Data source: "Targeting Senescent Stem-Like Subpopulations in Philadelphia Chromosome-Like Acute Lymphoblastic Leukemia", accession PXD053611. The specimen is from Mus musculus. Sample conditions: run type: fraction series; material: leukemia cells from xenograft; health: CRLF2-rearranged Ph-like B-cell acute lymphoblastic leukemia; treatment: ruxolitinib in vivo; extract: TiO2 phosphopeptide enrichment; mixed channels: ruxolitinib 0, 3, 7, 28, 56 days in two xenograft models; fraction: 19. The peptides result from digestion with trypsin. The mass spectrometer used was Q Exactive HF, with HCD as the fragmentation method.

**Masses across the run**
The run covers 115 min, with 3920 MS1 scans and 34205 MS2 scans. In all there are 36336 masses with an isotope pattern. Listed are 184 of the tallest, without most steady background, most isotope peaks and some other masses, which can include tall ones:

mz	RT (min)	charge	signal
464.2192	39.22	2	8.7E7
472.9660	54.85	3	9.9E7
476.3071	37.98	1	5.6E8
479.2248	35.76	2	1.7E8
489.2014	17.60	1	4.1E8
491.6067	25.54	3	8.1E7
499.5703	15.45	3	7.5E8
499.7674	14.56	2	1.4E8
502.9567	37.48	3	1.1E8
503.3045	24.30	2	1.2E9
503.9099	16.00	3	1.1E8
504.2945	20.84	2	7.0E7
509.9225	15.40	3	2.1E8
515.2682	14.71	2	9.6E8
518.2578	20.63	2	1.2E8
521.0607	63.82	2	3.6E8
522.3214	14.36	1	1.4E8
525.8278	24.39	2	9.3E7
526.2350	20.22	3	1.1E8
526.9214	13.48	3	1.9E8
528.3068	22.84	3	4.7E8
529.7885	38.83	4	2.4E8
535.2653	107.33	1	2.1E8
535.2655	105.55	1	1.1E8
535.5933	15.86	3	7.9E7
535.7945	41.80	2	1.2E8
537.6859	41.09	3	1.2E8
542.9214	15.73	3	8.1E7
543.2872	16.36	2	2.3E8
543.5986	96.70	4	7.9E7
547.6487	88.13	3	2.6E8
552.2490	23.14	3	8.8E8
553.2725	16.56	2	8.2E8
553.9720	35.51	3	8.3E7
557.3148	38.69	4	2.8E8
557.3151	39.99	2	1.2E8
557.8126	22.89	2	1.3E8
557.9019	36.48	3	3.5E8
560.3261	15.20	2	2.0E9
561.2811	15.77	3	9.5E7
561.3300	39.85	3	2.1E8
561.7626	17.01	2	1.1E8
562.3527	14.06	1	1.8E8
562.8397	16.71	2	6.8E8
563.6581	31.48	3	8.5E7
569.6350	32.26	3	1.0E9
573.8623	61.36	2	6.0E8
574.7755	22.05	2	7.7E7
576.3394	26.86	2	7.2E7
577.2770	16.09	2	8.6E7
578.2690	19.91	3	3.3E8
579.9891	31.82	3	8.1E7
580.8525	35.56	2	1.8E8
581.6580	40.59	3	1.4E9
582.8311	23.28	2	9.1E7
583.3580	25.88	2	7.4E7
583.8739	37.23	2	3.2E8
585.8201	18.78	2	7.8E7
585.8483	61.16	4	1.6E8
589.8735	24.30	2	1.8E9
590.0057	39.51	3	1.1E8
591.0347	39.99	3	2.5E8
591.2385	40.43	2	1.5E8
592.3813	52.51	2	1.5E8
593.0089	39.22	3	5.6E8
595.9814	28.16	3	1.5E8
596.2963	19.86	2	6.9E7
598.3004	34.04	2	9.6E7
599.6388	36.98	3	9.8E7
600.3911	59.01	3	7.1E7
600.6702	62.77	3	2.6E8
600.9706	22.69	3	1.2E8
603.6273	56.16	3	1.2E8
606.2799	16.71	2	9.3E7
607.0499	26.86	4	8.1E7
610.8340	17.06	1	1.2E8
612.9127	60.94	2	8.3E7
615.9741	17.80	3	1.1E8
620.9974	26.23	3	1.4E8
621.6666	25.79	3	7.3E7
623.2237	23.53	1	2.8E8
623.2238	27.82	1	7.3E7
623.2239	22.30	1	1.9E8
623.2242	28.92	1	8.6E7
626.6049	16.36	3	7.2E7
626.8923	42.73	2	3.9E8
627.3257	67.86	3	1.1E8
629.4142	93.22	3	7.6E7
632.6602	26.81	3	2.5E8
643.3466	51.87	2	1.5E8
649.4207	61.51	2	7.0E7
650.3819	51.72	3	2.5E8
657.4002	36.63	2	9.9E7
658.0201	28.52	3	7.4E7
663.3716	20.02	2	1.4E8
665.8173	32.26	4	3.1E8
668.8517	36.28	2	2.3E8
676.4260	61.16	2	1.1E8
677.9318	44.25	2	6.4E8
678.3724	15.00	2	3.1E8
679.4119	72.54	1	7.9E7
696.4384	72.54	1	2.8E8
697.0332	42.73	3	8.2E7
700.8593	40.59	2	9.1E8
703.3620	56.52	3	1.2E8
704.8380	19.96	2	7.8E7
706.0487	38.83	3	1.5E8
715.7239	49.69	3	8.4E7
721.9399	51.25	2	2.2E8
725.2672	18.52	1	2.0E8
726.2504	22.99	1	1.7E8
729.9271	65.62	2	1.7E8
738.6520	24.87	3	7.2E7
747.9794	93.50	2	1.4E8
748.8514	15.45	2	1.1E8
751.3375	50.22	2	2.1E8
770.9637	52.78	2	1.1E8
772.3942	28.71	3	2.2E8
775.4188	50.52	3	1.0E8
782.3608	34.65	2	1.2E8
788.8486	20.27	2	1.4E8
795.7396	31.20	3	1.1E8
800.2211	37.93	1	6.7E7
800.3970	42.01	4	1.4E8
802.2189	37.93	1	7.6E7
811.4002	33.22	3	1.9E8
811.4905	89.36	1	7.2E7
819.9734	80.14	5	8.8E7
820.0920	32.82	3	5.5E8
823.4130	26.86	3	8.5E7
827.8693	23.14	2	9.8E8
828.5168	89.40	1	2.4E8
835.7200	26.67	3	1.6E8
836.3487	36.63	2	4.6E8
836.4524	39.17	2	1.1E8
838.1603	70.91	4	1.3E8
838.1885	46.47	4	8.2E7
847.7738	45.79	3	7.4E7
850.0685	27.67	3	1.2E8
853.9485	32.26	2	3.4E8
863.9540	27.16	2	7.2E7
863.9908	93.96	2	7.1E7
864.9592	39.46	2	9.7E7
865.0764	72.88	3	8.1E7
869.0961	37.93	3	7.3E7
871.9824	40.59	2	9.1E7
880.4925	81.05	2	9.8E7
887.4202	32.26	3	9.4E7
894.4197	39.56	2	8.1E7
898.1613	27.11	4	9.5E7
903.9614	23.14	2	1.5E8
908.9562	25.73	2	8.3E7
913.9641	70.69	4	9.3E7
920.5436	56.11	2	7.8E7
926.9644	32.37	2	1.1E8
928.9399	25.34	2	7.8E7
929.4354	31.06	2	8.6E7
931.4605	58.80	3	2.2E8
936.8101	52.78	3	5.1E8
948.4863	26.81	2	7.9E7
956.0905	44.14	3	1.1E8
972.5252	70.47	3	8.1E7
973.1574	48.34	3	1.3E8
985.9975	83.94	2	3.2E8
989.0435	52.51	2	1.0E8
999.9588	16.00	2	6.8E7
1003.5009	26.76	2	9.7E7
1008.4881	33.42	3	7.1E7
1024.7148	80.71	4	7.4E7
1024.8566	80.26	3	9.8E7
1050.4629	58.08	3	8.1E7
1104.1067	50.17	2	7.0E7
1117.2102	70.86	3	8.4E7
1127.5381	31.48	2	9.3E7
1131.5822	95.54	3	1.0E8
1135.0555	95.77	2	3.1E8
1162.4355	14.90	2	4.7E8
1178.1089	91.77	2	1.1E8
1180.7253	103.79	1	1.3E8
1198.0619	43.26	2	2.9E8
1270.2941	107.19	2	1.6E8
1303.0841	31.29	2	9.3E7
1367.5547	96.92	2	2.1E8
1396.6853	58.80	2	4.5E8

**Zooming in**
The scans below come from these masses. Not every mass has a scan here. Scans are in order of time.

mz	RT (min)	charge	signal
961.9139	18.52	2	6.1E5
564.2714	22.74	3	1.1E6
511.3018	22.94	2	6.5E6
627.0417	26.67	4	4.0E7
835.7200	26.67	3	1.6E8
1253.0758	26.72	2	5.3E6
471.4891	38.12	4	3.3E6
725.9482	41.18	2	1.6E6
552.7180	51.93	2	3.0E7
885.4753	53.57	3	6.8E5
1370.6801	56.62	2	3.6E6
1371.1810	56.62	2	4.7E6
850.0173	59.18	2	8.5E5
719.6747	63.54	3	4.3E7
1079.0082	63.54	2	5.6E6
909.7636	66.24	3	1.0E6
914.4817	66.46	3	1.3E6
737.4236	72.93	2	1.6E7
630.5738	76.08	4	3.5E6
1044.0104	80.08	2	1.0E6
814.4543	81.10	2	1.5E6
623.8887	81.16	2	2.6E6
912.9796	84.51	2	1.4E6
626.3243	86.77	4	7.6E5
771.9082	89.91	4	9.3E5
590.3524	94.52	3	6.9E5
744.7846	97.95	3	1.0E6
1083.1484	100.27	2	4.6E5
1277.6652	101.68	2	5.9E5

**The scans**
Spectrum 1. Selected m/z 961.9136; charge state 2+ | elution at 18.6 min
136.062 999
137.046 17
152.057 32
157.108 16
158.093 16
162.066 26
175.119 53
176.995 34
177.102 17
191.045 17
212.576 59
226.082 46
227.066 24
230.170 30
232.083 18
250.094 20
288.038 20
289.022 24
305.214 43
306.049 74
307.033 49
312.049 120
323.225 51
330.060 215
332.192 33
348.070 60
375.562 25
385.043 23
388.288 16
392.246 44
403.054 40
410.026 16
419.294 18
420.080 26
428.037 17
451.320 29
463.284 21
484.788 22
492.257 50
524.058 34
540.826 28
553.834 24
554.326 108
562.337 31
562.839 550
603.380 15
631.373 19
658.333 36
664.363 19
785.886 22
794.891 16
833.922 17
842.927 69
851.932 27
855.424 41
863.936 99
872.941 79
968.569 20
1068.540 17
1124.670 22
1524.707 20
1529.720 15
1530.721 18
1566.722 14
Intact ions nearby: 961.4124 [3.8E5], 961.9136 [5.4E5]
Candidates:
1) (+304.21)-SGSYSGRS(+79.97)PS(+79.97)PYGR as its M+1 isotope [low, 40%]
2) (+304.21)-SGS(+79.97)YSGRSPS(+79.97)PYGR as its M+1 isotope [very low, 15%]
3) (+304.21)-SGSYS(+79.97)GRSPS(+79.97)PYGR as its M+1 isotope [very low, 10%]
The peaks do not settle the modification site.
Fragment matches, assuming the first: 175.119: y1; 492.257: y4; 392.246: b1; 305.214: intact tag; 658.333: y6-H3PO4; 1068.540: b8-H3PO4; 158.093: y1-NH3; 157.108: y1-H2O

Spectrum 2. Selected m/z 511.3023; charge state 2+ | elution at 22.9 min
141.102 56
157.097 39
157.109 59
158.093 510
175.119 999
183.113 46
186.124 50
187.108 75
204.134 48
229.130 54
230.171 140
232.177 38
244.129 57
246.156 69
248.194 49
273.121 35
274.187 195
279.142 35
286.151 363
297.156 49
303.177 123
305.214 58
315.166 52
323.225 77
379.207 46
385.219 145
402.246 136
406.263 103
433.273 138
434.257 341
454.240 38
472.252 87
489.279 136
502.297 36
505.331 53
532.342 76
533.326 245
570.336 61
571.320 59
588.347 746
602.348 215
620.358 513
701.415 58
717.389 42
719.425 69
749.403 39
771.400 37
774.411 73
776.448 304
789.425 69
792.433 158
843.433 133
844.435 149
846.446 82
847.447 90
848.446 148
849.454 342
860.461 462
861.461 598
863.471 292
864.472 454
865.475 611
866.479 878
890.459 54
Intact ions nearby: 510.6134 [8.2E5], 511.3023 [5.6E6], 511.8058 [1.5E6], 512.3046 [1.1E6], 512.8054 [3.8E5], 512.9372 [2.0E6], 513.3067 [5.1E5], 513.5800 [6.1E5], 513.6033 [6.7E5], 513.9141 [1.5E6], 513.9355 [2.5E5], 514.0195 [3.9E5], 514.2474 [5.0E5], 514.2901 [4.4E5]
Candidates:
1) (+304.21)-EVSVGAR [very high, 99%]
Fragment matches: 175.119: y1; 588.347: y6; 620.358: b3; 158.093: y1-NH3; 286.151: y3-NH3; 434.257: b1; 776.448: b5; 533.326: b2; 602.348: b3-H2O; 385.219: y4-NH3; 489.279: y5; 402.246: y4; 303.177: y3; 406.263: a1; 472.252: y5-NH3; 187.108: int(VS); 246.156: y2; 719.425: b4; 570.336: y6-H2O; 157.109: y1-H2O; 571.320: y6-NH3; 305.214: intact tag; 701.415: b4-H2O; 244.129: int(SVG); 229.130: y2-NH3; 505.331: a2; 315.166: int(SVGA); 157.097: int(VG); 502.297: prec-H2O^2+

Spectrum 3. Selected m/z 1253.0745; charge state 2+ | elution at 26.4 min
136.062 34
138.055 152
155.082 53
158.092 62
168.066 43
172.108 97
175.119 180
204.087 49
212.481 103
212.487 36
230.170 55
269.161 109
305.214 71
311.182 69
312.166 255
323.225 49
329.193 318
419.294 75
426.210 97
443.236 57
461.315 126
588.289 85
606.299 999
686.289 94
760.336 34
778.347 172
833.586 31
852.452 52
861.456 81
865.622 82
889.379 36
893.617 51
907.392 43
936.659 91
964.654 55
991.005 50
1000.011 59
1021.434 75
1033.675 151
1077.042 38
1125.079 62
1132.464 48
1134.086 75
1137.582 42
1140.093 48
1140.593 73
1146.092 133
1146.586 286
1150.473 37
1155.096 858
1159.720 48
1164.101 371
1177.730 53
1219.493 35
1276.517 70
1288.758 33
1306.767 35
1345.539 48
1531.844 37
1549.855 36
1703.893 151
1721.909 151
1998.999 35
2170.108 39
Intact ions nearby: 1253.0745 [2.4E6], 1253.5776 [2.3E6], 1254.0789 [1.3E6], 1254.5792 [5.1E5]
Candidates:
1) (+304.21)-RK(+304.21)AS(+79.97)GS(+79.97)ENEGDYNPGR [very high, 99%]
Fragment matches: 606.299: y5; 329.193: y3; 312.166: y3-NH3; 175.119: y1; 778.347: y7; 1033.675: b4-H3PO4; 461.315: b1; 426.210: y4-NH3; 936.659: a3; 865.622: a2; 1021.434: y9; 305.214: intact tag; 1276.517: y12-H3PO4; 311.182: y3-H2O; 158.092: y1-NH3; 443.236: y4; 964.654: b3; 155.082: int(PG); 893.617: b2; 1132.464: y10-H2O; 907.392: y8; 1150.473: y10; 889.379: y8-H2O; 1219.493: y11-H3PO4; 760.336: y7-H2O

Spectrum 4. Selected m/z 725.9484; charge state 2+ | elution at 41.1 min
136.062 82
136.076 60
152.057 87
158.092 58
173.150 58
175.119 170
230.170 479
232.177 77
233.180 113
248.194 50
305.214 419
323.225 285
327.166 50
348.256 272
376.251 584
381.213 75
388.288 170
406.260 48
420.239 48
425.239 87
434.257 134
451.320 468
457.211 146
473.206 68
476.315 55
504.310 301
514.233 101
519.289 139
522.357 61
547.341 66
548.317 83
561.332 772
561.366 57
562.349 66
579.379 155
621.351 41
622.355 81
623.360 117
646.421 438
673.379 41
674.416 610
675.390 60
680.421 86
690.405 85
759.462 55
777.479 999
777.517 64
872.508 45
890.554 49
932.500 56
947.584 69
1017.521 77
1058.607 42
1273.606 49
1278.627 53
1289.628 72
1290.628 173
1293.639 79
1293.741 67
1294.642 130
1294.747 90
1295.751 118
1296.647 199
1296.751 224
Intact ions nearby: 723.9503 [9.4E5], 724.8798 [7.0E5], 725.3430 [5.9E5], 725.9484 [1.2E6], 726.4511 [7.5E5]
Candidates:
1) (+304.21)-AQGLPTQK(+304.21) [very high, 99%]
Fragment matches: 777.479: y4; 561.332: b3; 674.416: b4; 376.251: b1; 451.320: y1; 646.421: a4; 305.214: intact tag; 504.310: b2; 348.256: a1; 579.379: y2; 680.421: y3; 947.584: y6; 562.349: y2-NH3; 561.366: y2-H2O; 476.315: a2; 759.462: y4-H2O; 327.166: int(PTQ); 872.508: b6; 1058.607: y7-NH3

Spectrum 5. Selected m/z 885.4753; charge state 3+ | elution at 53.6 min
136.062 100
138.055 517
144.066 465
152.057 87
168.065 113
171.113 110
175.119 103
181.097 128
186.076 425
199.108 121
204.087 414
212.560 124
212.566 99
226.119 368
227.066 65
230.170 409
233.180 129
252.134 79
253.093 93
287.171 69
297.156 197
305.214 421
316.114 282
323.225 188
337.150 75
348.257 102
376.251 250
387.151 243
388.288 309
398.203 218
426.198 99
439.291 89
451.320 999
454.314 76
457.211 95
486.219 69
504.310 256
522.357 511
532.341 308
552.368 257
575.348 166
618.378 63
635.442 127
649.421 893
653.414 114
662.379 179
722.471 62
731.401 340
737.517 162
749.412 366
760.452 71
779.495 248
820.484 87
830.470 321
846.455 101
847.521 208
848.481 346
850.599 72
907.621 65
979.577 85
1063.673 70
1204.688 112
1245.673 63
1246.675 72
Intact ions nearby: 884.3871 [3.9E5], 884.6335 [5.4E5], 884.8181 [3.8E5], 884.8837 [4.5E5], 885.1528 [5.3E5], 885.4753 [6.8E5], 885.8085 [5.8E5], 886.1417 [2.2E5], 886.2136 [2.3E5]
Candidates:
1) (+304.21)-K(+304.21)LGSS(+79.97)PTSSC(+57.02)NPTPTK(+304.21) [moderate, 80%]
2) (+304.21)-K(+304.21)LGS(+79.97)SPTSSC(+57.02)NPTPTK(+304.21) [very low, 15%]
The peaks do not settle the modification site.
Fragment matches, assuming the first: 451.320: y1; 649.421: y3; 305.214: intact tag; 532.341: b5-H3PO4^2+; 552.368: y2; 847.521: y5; 737.517: b1; 454.314: b3^2+; 850.599: b2; 1063.673: b5-H3PO4; 907.621: b3

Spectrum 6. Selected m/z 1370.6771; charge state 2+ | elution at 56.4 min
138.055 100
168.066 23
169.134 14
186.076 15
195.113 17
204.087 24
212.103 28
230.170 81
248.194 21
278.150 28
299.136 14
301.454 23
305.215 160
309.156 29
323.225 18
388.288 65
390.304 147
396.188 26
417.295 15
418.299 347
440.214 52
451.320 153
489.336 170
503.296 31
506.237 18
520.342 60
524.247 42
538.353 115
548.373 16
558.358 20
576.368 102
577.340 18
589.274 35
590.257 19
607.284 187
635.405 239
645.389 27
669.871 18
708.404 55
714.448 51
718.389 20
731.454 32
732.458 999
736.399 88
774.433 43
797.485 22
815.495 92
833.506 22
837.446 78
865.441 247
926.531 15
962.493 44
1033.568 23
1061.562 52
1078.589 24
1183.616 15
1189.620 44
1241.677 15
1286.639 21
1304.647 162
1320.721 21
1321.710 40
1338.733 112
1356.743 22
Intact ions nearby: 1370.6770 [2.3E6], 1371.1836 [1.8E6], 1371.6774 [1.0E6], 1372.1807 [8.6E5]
Candidates:
1) (+304.21)-IASC(+57.02)EPVQDPPNS(+79.97)QTPPSK(+304.21) [low, 60%]
2) (+304.21)-IASC(+57.02)EPVQDPPNSQT(+79.97)PPSK(+304.21) [low, 40%]
The peaks do not settle the modification site.
Fragment matches, assuming the first: 732.458: y4; 418.299: b1; 865.441: b5; 635.405: y3; 489.336: b2; 1304.647: b9; 305.215: intact tag; 451.320: y1; 390.304: a1; 538.353: y2; 1338.733: y10-H3PO4; 576.368: b3; 815.495: y5-H2O; 736.399: b4; 837.446: a5; 520.342: y2-H2O; 708.404: a4; 1061.562: b7; 440.214: int(PVQD); 714.448: y4-H2O; 962.493: b6; 1189.620: b8; 309.156: int(PPN); 212.103: int(PN); 1033.568: a7; 833.506: y5; 1286.639: b9-H2O; 718.389: b4-H2O; 558.358: b3-H2O; 669.871: y10-H3PO4^2+; 195.113: int(PP); 548.373: a3; 1241.677: y9-H3PO4

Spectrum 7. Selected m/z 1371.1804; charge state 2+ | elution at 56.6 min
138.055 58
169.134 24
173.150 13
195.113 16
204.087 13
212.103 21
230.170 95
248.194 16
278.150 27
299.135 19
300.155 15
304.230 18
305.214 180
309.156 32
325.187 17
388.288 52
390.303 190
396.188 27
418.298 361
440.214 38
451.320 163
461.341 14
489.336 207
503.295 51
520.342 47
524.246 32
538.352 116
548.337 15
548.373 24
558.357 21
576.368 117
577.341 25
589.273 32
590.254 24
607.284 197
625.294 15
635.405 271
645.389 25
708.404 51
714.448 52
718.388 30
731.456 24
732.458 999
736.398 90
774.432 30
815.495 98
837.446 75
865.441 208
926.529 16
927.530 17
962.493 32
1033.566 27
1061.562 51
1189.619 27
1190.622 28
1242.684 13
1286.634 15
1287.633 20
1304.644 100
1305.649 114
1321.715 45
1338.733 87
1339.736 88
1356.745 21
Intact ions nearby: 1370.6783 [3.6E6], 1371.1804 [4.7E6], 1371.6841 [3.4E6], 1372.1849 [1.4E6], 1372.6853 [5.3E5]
Candidates:
1) (+304.21)-IASC(+57.02)EPVQDPPNSQT(+79.97)PPSK(+304.21) as its M+1 isotope [high, 95%]
2) (+304.21)-IASC(+57.02)EPVQDPPNS(+79.97)QTPPSK(+304.21) as its M+1 isotope [very low, 5%]
The peaks do not settle the modification site.
Fragment matches, assuming the first: 732.458: y4; 418.298: b1; 635.405: y3; 865.441: b5; 489.336: b2; 390.303: a1; 305.214: intact tag; 451.320: y1; 576.368: b3; 538.352: y2; 1305.649: b9 iso1; 1304.644: b9; 815.495: y5-H3PO4; 736.398: b4; 1339.736: y10-H3PO4 iso1; 1338.733: y10-H3PO4; 837.446: a5; 714.448: y4-H2O; 708.404: a4; 1061.562: b7; 520.342: y2-H2O; 440.214: int(PVQD); 309.156: int(PPN); 962.493: b6; 524.246: int(PPNSQ); 718.388: b4-H2O; 1190.622: b8 iso1; 1033.566: a7; 1189.619: b8; 396.188: int(PPNS); 548.373: a3; 558.357: b3-H2O; 212.103: int(PN); 1287.633: b9-NH3; 299.135: int(PNS); 325.187: int(PVQ); 195.113: int(PP); 1286.634: b9-H2O; 461.341: a2

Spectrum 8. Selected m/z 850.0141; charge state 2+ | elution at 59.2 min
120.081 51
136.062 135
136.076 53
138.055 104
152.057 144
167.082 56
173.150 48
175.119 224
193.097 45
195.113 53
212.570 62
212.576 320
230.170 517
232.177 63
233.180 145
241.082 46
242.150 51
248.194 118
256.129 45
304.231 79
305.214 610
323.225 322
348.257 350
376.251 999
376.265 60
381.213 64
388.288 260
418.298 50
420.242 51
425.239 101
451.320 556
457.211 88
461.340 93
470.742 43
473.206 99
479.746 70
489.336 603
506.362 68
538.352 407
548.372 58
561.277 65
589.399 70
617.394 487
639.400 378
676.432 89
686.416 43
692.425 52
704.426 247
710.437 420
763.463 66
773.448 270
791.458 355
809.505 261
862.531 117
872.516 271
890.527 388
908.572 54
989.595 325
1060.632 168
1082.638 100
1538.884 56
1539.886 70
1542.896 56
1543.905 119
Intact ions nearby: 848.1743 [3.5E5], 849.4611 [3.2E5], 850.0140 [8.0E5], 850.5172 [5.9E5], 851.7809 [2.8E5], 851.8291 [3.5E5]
Candidates:
1) (+304.21)-ALQSSVVATSK(+304.21) [very high, 99%]
Fragment matches: 376.251: b1; 305.214: intact tag; 489.336: b2; 451.320: y1; 617.394: b3; 710.437: y4; 538.352: y2; 890.527: b6; 639.400: y3; 791.458: b5; 348.257: a1; 989.595: b7; 872.516: b6-H2O; 773.448: b5-H2O; 809.505: y5; 704.426: b4; 1060.632: b8; 862.531: a6; 1082.638: y8; 461.340: a2; 676.432: a4; 589.399: a3; 763.463: a5; 908.572: y6; 692.425: y4-H2O; 242.150: int(LQ); 686.416: b4-H2O

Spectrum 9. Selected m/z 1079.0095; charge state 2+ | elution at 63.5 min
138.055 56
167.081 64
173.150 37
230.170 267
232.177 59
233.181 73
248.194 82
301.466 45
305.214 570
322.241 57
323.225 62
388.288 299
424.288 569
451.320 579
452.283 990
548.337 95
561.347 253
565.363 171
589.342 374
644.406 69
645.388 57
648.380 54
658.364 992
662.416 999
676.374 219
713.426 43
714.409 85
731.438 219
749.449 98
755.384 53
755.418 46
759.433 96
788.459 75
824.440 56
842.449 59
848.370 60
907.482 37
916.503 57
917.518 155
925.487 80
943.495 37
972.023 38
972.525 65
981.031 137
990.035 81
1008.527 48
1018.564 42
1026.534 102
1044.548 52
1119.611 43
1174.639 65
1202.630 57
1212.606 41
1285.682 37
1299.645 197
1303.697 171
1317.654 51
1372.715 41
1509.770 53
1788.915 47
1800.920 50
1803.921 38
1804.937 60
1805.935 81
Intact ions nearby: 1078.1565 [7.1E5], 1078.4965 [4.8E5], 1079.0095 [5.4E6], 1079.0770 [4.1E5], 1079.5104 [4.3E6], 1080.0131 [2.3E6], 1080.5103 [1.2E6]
Candidates:
1) (+304.21)-FHS(+79.97)PSTTWS(+79.97)PNK(+304.21) [moderate, 80%]
2) (+304.21)-FHSPS(+79.97)TTWS(+79.97)PNK(+304.21) [very low, 15%]
The peaks do not settle the modification site.
Fragment matches, assuming the first: 662.416: y3; 658.364: b3-H3PO4; 452.283: b1; 451.320: y1; 305.214: intact tag; 424.288: a1; 589.342: b2; 561.347: a2; 731.438: y4-H3PO4; 565.363: y2; 1303.697: y9-H3PO4; 917.518: y5-H3PO4; 548.337: y2-NH3; 644.406: y3-H2O; 842.449: b5-H3PO4; 645.388: y3-NH3; 1044.548: b7-H3PO4; 755.418: b4-H3PO4; 1119.611: y7-H3PO4; 1018.564: y6-H3PO4; 943.495: b6-H3PO4

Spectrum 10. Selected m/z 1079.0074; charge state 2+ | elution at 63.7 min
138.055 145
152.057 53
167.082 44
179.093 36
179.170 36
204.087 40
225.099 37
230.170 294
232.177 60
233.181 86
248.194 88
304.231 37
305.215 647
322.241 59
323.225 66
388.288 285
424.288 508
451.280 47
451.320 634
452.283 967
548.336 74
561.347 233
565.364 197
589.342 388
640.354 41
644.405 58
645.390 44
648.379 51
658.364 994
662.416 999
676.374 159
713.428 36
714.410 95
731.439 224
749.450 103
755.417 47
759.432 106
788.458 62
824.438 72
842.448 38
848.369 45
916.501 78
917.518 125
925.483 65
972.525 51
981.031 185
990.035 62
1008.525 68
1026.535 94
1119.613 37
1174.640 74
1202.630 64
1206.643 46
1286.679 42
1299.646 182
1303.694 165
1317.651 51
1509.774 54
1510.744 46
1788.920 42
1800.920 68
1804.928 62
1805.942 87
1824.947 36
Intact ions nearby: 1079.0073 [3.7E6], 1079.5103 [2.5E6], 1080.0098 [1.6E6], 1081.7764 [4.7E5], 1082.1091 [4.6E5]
Candidates:
1) (+304.21)-FHS(+79.97)PSTTWS(+79.97)PNK(+304.21) [high, 90%]
Fragment matches: 662.416: y3; 658.364: b3-H3PO4; 452.283: b1; 305.215: intact tag; 451.320: y1; 424.288: a1; 589.342: b2; 561.347: a2; 731.439: y4-H3PO4; 565.364: y2; 1303.694: y9-H3PO4; 917.518: y5-H3PO4; 548.336: y2-NH3; 644.405: y3-H2O; 755.417: b4-H3PO4; 1206.643: y8-H3PO4; 645.390: y3-NH3; 842.448: b5-H3PO4; 1119.613: y7-H3PO4

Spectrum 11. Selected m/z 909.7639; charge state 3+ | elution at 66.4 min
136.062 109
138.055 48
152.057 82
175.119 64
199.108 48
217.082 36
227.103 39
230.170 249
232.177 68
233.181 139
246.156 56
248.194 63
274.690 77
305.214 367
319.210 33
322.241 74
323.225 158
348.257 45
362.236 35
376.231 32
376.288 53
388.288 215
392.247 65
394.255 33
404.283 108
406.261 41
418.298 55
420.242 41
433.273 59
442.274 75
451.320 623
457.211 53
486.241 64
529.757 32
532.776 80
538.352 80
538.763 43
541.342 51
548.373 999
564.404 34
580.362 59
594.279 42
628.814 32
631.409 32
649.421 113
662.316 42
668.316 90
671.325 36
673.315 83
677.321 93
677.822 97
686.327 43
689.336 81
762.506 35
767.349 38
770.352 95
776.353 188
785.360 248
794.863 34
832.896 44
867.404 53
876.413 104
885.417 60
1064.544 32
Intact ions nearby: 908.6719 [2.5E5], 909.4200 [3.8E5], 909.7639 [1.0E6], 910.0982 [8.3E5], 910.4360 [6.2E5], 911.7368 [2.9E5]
Candidates:
1) (+304.21)-SYSRQSSSS(+79.97)DTDLS(+79.97)LTPK(+304.21) [very low, 10%]
2) (+304.21)-SYSRQSS(+79.97)SSDTDLS(+79.97)LTPK(+304.21) [very low, 5%]
3) (+304.21)-SYSRQSSS(+79.97)SDTDLS(+79.97)LTPK(+304.21) [very low, 5%]
4) (+304.21)-SYSRQS(+79.97)SSSDTDLS(+79.97)LTPK(+304.21) [very low, 5%]
The peaks do not settle the modification site.
Fragment matches, assuming the first: 548.373: y2; 451.320: y1; 305.214: intact tag; 649.421: y3; 274.690: y2^2+; 392.247: b1; 686.327: b10-H3PO4^2+; 762.506: y4; 631.409: y3-H2O; 628.814: b9-H3PO4^2+

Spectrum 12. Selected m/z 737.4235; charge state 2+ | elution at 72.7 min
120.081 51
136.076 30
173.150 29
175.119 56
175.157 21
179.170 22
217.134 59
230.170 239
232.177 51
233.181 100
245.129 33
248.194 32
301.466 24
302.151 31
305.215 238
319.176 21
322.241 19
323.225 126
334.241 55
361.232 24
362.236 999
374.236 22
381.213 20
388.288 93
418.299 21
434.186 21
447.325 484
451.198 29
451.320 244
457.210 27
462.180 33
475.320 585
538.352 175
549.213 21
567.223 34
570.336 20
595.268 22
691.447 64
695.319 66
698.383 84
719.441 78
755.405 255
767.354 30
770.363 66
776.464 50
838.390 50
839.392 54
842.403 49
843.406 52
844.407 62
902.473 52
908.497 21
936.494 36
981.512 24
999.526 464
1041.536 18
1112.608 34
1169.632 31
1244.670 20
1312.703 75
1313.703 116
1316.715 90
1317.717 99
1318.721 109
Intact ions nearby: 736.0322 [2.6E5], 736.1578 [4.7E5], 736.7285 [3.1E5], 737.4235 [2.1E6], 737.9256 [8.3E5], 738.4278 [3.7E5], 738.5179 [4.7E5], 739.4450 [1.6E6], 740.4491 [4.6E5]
Candidates:
1) (+304.21)-GLPFGC(+57.02)SK(+304.21) [very high, 99%]
Fragment matches: 362.236: b1; 475.320: b2; 447.325: a2; 999.526: y6; 755.405: y4; 451.320: y1; 305.215: intact tag; 538.352: y2; 698.383: y3; 719.441: b4; 691.447: a4; 217.134: int(PF-CO); 334.241: a1; 902.473: y5; 120.081: imm(F); 776.464: b5; 936.494: b6; 1112.608: y7; 245.129: int(PF); 462.180: int(PFGC(+57.02)); 302.151: int(PFG); 981.512: y6-H2O; 549.213: int(PFGC(+57.02)S); 908.497: a6

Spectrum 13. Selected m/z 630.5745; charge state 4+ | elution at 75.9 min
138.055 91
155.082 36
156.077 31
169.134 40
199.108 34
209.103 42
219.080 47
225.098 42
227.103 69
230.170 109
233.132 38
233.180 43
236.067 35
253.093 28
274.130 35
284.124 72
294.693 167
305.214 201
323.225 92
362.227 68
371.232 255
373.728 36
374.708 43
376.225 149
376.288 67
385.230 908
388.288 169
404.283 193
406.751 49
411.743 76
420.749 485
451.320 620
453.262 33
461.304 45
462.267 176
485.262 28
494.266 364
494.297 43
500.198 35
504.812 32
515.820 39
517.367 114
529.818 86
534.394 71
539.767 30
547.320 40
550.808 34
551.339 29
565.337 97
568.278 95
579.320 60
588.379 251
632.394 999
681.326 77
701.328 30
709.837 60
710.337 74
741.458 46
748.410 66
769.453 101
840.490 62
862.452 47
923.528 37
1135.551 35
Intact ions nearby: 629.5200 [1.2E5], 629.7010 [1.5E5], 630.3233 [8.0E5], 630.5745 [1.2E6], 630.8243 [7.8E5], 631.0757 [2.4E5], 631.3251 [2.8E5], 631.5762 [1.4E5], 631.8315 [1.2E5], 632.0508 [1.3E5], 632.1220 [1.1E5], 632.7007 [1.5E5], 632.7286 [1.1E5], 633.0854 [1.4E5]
Candidates:
1) (+304.21)-VLDHAM(+15.99)IGPEGTDNC(+57.02)HK(+304.21) as its M+1 isotope [very high, 99%]
Fragment matches: 632.394: b3; 385.230: b4^2+; 451.320: y1; 420.749: b5^2+; 494.266: b6^2+; 588.379: y2; 305.214: intact tag; 404.283: b1; 294.693: y2^2+; 376.225: b4-H2O^2+; 517.367: b2; 769.453: b4; 568.278: y7^2+; 681.326: y9^2+; 411.743: b5-H2O^2+; 710.337: y10^2+ iso1; 284.124: int(GPE); 227.103: int(PE); 376.288: a1; 748.410: y3; 840.490: b5; 579.320: b8^2+; 709.837: y10^2+; 862.452: y4; 219.080: int(AM(+15.99)); 741.458: a4; 374.708: y3^2+; 209.103: int(HA); 225.098: int(DH-CO); 923.528: b6-CH4SO; 155.082: int(GP); 1135.551: y7; 500.198: int(PEGTD); 199.108: int(PE-CO); 550.808: b7^2+; 539.767: y6^2+; 701.328: y10-NH3^2+; 485.262: b6-H2O^2+; 253.093: int(DH)

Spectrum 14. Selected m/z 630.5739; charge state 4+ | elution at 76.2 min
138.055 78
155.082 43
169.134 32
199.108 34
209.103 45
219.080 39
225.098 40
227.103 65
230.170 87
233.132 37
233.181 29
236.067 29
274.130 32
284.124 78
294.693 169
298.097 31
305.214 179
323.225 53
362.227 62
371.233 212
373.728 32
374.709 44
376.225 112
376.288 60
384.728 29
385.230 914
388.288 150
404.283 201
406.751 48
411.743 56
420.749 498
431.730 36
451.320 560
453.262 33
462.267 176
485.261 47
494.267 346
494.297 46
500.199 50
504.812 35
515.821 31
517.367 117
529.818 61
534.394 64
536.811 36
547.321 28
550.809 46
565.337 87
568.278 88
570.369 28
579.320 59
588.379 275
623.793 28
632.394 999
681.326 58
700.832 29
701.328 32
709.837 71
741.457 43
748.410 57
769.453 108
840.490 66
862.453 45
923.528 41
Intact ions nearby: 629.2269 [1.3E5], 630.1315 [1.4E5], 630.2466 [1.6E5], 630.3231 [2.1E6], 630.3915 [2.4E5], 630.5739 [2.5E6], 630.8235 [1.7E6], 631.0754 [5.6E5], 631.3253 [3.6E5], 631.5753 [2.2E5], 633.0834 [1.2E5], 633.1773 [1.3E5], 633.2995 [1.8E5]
Candidates:
1) (+304.21)-VLDHAM(+15.99)IGPEGTDNC(+57.02)HK(+304.21) as its M+1 isotope [very high, 99%]
Fragment matches: 632.394: b3; 385.230: b4^2+; 451.320: y1; 420.749: b5^2+; 494.267: b6^2+; 588.379: y2; 404.283: b1; 305.214: intact tag; 294.693: y2^2+; 517.367: b2; 376.225: b4-H2O^2+; 769.453: b4; 568.278: y7^2+; 284.124: int(GPE); 709.837: y10^2+; 840.490: b5; 227.103: int(PE); 376.288: a1; 579.320: b8^2+; 681.326: y9^2+; 748.410: y3; 411.743: b5-H2O^2+; 500.199: int(PEGTD); 485.261: b6-H2O^2+; 550.809: b7^2+; 862.453: y4; 209.103: int(HA); 374.709: y3^2+; 155.082: int(GP); 741.457: a4; 923.528: b6-CH4SO; 219.080: int(AM(+15.99)); 431.730: y4^2+; 199.108: int(PE-CO); 701.328: y10-NH3^2+; 298.097: int(C(+57.02)H); 700.832: y10-H2O^2+; 570.369: y2-H2O; 623.793: y8-H2O^2+

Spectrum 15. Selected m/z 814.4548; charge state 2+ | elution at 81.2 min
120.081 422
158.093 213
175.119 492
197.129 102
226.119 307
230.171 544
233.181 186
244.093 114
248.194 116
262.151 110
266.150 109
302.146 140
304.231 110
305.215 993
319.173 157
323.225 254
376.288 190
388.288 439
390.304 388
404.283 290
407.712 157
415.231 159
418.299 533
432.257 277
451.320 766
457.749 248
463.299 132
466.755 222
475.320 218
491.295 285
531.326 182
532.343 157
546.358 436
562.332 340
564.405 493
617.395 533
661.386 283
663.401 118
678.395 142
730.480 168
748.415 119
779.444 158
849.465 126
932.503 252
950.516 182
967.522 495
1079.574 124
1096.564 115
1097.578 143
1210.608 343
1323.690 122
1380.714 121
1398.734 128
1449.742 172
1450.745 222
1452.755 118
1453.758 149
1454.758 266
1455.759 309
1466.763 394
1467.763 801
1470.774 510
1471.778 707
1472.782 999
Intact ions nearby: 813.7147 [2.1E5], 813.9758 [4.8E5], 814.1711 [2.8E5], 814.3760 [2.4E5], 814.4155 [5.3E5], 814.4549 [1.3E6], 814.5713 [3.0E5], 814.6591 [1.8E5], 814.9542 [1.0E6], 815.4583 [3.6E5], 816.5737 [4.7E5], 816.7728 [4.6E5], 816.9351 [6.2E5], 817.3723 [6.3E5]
Candidates:
1) (+304.21)-LNESTTFVLGSR [very high, 99%]
Fragment matches: 305.215: intact tag; 418.299: b1; 967.522: y9; 175.119: y1; 120.081: imm(F); 390.304: a1; 1210.608: y11; 661.386: b3; 432.257: y4; 932.503: b6-H2O; 158.093: y1-NH3; 950.516: b6; 531.326: y5; 415.231: y4-NH3; 779.444: y7; 532.343: b2; 319.173: y3; 1097.578: b7; 678.395: y6; 302.146: y3-NH3; 849.465: b5; 1079.574: b7-H2O; 748.415: b4; 1096.564: y10; 262.151: y2

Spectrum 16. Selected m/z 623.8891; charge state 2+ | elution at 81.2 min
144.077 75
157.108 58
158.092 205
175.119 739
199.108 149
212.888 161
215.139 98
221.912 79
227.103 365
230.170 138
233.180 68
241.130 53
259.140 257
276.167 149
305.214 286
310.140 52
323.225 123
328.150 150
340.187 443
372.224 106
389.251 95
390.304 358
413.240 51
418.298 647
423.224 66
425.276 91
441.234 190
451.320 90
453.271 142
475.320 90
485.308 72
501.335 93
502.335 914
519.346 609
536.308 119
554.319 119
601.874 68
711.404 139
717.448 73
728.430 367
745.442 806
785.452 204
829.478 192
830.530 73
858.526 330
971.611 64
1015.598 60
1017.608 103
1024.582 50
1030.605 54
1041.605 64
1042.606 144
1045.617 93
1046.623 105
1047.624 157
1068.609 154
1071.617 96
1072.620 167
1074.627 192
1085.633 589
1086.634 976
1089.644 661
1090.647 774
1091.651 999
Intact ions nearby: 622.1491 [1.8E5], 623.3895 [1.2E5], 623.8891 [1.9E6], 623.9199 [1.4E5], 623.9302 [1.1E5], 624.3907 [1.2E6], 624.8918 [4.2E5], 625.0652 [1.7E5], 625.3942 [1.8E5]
Candidates:
1) (+304.21)-ITPELLTR [very high, 99%]
Fragment matches: 502.335: y4; 745.442: b4; 175.119: y1; 418.298: b1; 519.346: b2; 340.187: int(PEL); 728.430: y6; 227.103: int(PE); 390.304: a1; 858.526: b5; 305.214: intact tag; 259.140: y2-NH3; 158.092: y1-NH3; 829.478: y7; 441.234: int(TPEL); 328.150: int(TPE); 199.108: int(TP); 276.167: y2; 453.271: int(PELL); 711.404: y6-NH3; 554.319: int(PELLT); 372.224: y3-NH3; 215.139: int(LT); 389.251: y3; 501.335: b2-H2O; 717.448: a4; 830.530: a5; 485.308: y4-NH3; 971.611: b6; 157.108: y1-H2O; 310.140: int(TPE-H2O)

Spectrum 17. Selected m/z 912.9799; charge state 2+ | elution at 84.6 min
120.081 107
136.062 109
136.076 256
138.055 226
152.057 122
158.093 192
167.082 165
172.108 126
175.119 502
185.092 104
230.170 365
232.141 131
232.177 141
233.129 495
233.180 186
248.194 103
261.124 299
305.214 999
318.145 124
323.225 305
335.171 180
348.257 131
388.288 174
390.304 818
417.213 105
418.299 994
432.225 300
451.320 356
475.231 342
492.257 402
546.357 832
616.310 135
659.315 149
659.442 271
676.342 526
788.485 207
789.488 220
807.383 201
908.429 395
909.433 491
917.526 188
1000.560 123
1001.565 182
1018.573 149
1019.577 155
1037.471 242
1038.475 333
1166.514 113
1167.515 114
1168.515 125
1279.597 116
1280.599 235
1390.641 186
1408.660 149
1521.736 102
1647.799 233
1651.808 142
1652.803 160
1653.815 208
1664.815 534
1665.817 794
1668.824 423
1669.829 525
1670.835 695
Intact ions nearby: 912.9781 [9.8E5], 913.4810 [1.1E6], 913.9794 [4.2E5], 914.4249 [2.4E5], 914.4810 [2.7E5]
Candidates:
1) (+304.21)-LQLEETMPSPYGR [very high, 99%]
Fragment matches: 305.214: intact tag; 418.299: b1; 546.357: b2; 390.304: a1; 676.342: y6; 175.119: y1; 233.129: int(PY-CO); 492.257: y4; 908.429: y8; 475.231: y4-NH3; 261.124: int(PY); 659.442: b3; 136.076: imm(Y); 1037.471: y9; 788.485: b4; 807.383: y7; 158.093: y1-NH3; 917.526: b5; 1390.641: y12-NH3; 167.082: int(PS-H2O); 1019.577: b6 iso1; 659.315: y6-NH3; 1018.573: b6; 232.141: y2; 1168.515: y10 iso2; 318.145: int(PYG); 1000.560: b6-H2O; 1279.597: y11; 1167.515: y10 iso1; 1166.514: y10; 185.092: int(PS)

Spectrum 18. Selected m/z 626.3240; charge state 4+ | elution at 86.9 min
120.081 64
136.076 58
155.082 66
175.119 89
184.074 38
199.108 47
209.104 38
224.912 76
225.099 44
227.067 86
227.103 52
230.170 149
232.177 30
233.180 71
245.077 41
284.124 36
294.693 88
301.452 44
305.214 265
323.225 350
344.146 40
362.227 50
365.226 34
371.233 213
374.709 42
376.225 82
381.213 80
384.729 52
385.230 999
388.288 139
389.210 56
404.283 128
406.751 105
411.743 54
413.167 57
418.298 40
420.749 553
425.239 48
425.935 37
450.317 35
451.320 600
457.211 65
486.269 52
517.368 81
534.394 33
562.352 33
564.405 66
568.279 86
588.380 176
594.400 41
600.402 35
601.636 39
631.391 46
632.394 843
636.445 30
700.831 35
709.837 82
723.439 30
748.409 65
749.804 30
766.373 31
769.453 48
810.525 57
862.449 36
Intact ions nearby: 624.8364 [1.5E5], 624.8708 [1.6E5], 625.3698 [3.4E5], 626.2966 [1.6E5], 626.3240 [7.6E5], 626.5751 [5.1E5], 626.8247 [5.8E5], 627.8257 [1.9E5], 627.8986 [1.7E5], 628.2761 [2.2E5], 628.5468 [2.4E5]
Candidates:
1) (+304.21)-VLDHAMIGPEGTDNC(+57.02)HK(+304.21) [very high, 99%]
Fragment matches: 385.230: b4^2+; 632.394: b3; 451.320: y1; 420.749: b5^2+; 305.214: intact tag; 588.380: y2; 404.283: b1; 294.693: y2^2+; 568.279: y7^2+; 376.225: b4-H2O^2+; 709.837: y10^2+; 517.368: b2; 155.082: int(GP); 748.409: y3; 411.743: b5-H2O^2+; 486.269: b6^2+; 227.103: int(PE); 769.453: b4; 199.108: int(PE-CO); 374.709: y3^2+; 209.104: int(HA); 862.449: y4; 284.124: int(GPE); 700.831: y10-H2O^2+; 766.373: y11^2+

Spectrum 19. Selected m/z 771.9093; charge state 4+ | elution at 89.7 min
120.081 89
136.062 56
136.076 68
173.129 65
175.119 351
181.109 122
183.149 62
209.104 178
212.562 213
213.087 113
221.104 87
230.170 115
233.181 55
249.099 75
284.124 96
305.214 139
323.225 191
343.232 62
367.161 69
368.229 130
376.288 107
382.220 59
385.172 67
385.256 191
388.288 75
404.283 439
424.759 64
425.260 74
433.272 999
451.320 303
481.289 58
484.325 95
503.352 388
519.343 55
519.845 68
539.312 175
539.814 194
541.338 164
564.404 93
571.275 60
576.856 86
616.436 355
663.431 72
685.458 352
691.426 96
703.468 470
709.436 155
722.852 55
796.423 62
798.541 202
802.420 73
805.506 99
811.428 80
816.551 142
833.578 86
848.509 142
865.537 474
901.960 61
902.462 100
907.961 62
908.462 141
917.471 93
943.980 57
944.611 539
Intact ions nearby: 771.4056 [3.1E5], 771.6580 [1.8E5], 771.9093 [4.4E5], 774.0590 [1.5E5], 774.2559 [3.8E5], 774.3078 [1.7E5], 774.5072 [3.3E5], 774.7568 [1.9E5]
Candidates:
1) (+304.21)-VVLSLQHAPDATSNST(+79.97)PDPQRVPLR as its M+2 isotope [very low, 35%]
2) (+304.21)-VVLSLQHAPDATS(+79.97)NSTPDPQRVPLR as its M+2 isotope [very low, 25%]
3) (+304.21)-VVLSLQHAPDATSNS(+79.97)TPDPQRVPLR as its M+2 isotope [very low, 20%]
4) (+304.21)-VVLSLQHAPDAT(+79.97)SNSTPDPQRVPLR as its M+2 isotope [very low, 15%]
The peaks do not settle the modification site.
Fragment matches, assuming the first: 433.272: y7^2+; 944.611: b6; 865.537: y7; 703.468: b4; 404.283: b1; 503.352: b2; 616.436: b3; 685.458: b4-H2O; 175.119: y1; 798.541: b5-H2O; 539.814: y9^2+ iso1; 385.256: y3; 209.104: int(HA); 539.312: y9^2+; 541.338: b7^2+; 816.551: b5; 848.509: y7-NH3; 305.214: intact tag; 368.229: y3-NH3; 181.109: int(HA-CO); 213.087: int(PD); 376.288: a1; 284.124: int(APD); 691.426: int(PQRVPL); 484.325: y4; 576.856: b8^2+; 425.260: y7-NH3^2+ iso1; 385.172: int(PDAT); 424.759: y7-NH3^2+; 382.220: int(PQR); 481.289: int(PQRV)

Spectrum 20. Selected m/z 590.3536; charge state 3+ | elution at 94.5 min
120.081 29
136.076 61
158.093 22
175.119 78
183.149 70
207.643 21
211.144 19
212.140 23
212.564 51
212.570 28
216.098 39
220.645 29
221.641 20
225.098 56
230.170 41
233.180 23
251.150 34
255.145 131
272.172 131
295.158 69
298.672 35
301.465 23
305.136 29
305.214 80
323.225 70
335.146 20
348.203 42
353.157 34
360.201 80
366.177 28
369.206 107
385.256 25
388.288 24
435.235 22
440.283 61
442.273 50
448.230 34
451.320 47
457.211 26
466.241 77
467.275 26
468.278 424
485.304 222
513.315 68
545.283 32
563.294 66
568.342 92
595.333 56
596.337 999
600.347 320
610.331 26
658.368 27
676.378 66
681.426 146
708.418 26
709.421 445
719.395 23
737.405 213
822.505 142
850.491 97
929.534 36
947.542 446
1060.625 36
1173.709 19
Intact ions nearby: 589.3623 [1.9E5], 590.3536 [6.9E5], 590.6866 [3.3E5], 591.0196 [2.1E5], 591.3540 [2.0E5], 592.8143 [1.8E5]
Candidates:
1) (+304.21)-YQILPLHSQIPR [very high, 99%]
Fragment matches: 596.337: b2; 947.542: y8; 709.421: b3; 468.278: b1; 600.347: y5; 737.405: y6; 681.426: a3; 822.505: b4; 255.145: y2-NH3; 272.172: y2; 369.206: y6^2+; 850.491: y7; 568.342: a2; 305.214: intact tag; 360.201: y6-H2O^2+; 175.119: y1; 466.241: int(LHSQ); 183.149: int(LP-CO); 513.315: y4; 676.378: int(PLHSQI); 563.294: int(PLHSQ); 440.283: a1; 136.076: imm(Y); 225.098: int(HS); 348.203: int(PLH); 216.098: int(SQ); 929.534: y8-H2O; 1060.625: y9; 251.150: int(LH); 353.157: int(HSQ); 385.256: y3; 719.395: y6-H2O; 435.235: int(PLHS); 158.093: y1-NH3; 335.146: int(HSQ-H2O); 1173.709: y10; 211.144: int(LP)

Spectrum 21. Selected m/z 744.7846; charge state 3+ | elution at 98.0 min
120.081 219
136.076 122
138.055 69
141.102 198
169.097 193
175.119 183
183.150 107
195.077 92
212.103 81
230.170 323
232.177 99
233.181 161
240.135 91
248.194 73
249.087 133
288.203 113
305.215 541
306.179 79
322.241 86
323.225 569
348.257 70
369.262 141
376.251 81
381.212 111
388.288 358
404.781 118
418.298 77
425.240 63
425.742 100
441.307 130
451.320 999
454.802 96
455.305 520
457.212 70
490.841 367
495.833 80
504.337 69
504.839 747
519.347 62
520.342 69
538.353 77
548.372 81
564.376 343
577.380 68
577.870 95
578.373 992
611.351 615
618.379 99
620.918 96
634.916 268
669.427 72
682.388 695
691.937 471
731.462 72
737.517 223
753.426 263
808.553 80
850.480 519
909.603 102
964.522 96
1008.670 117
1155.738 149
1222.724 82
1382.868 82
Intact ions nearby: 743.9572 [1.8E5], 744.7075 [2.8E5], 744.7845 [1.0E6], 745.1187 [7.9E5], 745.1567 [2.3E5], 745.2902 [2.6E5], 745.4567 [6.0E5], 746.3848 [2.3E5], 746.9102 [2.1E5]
Candidates:
1) (+304.21)-K(+304.21)ATVFLNPAAC(+57.02)K(+304.21) [very high, 99%]
Fragment matches: 451.320: y1; 578.373: b5^2+; 504.839: b4^2+; 682.388: y3; 611.351: y2; 305.215: intact tag; 455.305: b3^2+; 850.480: y5; 691.937: b7^2+; 634.916: b6^2+; 753.426: y4; 737.517: b1; 120.081: imm(F); 141.102: int(PA-CO); 169.097: int(PA); 1155.738: b5; 369.262: b1^2+; 404.781: b2^2+; 1008.670: b4; 909.603: b3; 425.742: y5^2+; 964.522: y6; 240.135: int(PAA); 1382.868: b7; 212.103: int(NP); 808.553: b2; 495.833: b4-H2O^2+; 306.179: y2^2+; 731.462: b8-H2O^2+

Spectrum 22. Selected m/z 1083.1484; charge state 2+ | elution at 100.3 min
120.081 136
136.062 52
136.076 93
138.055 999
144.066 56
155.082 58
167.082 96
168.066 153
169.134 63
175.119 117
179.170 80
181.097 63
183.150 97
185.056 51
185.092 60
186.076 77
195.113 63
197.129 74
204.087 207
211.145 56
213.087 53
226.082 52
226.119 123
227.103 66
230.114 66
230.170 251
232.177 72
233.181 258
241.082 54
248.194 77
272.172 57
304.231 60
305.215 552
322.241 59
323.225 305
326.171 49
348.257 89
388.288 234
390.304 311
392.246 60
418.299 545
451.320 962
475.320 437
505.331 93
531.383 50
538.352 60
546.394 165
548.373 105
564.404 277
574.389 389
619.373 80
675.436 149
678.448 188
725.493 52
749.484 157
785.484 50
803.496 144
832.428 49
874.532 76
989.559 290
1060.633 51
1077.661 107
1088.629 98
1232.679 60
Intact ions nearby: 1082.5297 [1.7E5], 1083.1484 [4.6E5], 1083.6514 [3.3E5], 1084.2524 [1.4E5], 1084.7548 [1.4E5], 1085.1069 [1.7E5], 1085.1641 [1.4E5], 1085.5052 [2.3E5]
Candidates:
1) (+304.21)-LGVTQADVGSALANLK(+304.21) [very high, 99%]
Fragment matches: 451.320: y1; 305.215: intact tag; 418.299: b1; 475.320: b2; 574.389: b3; 390.304: a1; 989.559: b7; 564.404: y2; 678.448: y3; 546.394: a3; 749.484: y4; 675.436: b4; 803.496: b5; 1077.661: y8; 1088.629: b8; 874.532: b6; 230.114: int(TQ); 1232.679: b10; 1060.633: y8-NH3; 785.484: b5-H2O

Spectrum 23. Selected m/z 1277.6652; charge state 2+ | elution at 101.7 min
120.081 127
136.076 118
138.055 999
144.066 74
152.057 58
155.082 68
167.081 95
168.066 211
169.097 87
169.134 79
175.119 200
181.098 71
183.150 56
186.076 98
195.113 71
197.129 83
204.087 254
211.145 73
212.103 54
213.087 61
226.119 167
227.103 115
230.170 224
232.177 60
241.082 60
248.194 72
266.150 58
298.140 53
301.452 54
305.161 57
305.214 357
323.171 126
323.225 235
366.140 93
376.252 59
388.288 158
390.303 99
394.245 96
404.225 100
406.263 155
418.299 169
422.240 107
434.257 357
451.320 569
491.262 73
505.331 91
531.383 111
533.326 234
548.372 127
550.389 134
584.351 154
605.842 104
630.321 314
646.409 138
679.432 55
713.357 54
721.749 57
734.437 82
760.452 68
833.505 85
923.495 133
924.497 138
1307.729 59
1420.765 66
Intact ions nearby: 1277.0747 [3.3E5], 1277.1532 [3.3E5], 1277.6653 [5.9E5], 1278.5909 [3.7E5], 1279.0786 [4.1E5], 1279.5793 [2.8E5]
Candidates:
1) (+304.21)-EVIGGLC(+57.02)SLANIPLT(+79.97)PETQR as its M+2 isotope [high, 85%]
Fragment matches: 305.214: intact tag; 434.257: b1; 630.321: y5; 533.326: b2; 175.119: y1; 406.263: a1; 646.409: b3; 924.497: y8-H3PO4 iso1; 923.495: y8-H3PO4; 404.225: y3; 505.331: a2; 760.452: b5; 713.357: y6-H3PO4

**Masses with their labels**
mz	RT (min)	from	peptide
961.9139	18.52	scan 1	(+304.21)-SGSYSGRS(+79.97)PS(+79.97)PYGR as its M+1 isotope (only a guess)
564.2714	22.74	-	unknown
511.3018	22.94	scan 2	(+304.21)-EVSVGAR
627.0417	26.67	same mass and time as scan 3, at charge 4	(+304.21)-RK(+304.21)AS(+79.97)GS(+79.97)ENEGDYNPGR
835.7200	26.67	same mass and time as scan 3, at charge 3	(+304.21)-RK(+304.21)AS(+79.97)GS(+79.97)ENEGDYNPGR
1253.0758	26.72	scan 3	(+304.21)-RK(+304.21)AS(+79.97)GS(+79.97)ENEGDYNPGR
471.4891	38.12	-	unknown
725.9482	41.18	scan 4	(+304.21)-AQGLPTQK(+304.21)
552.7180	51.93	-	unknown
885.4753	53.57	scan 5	(+304.21)-K(+304.21)LGSS(+79.97)PTSSC(+57.02)NPTPTK(+304.21) (site uncertain)
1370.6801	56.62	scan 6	(+304.21)-IASC(+57.02)EPVQDPPNS(+79.97)QTPPSK(+304.21) (site uncertain)
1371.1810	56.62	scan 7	(+304.21)-IASC(+57.02)EPVQDPPNSQT(+79.97)PPSK(+304.21) as its M+1 isotope (site uncertain)
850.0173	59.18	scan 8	(+304.21)-ALQSSVVATSK(+304.21)
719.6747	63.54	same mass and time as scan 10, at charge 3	(+304.21)-FHS(+79.97)PSTTWS(+79.97)PNK(+304.21)
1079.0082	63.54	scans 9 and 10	(+304.21)-FHS(+79.97)PSTTWS(+79.97)PNK(+304.21)
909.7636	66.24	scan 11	(+304.21)-SYSRQSSSS(+79.97)DTDLS(+79.97)LTPK(+304.21) (only a guess)
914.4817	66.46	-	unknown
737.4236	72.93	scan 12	(+304.21)-GLPFGC(+57.02)SK(+304.21)
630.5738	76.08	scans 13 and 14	(+304.21)-VLDHAM(+15.99)IGPEGTDNC(+57.02)HK(+304.21) as its M+1 isotope
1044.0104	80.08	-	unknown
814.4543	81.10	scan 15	(+304.21)-LNESTTFVLGSR
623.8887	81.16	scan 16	(+304.21)-ITPELLTR
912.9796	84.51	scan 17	(+304.21)-LQLEETMPSPYGR
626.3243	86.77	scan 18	(+304.21)-VLDHAMIGPEGTDNC(+57.02)HK(+304.21)
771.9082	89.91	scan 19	(+304.21)-VVLSLQHAPDATSNST(+79.97)PDPQRVPLR as its M+2 isotope (site uncertain)
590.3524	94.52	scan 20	(+304.21)-YQILPLHSQIPR
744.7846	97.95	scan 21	(+304.21)-K(+304.21)ATVFLNPAAC(+57.02)K(+304.21)
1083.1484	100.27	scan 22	(+304.21)-LGVTQADVGSALANLK(+304.21)
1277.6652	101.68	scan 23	(+304.21)-EVIGGLC(+57.02)SLANIPLT(+79.97)PETQR as its M+2 isotope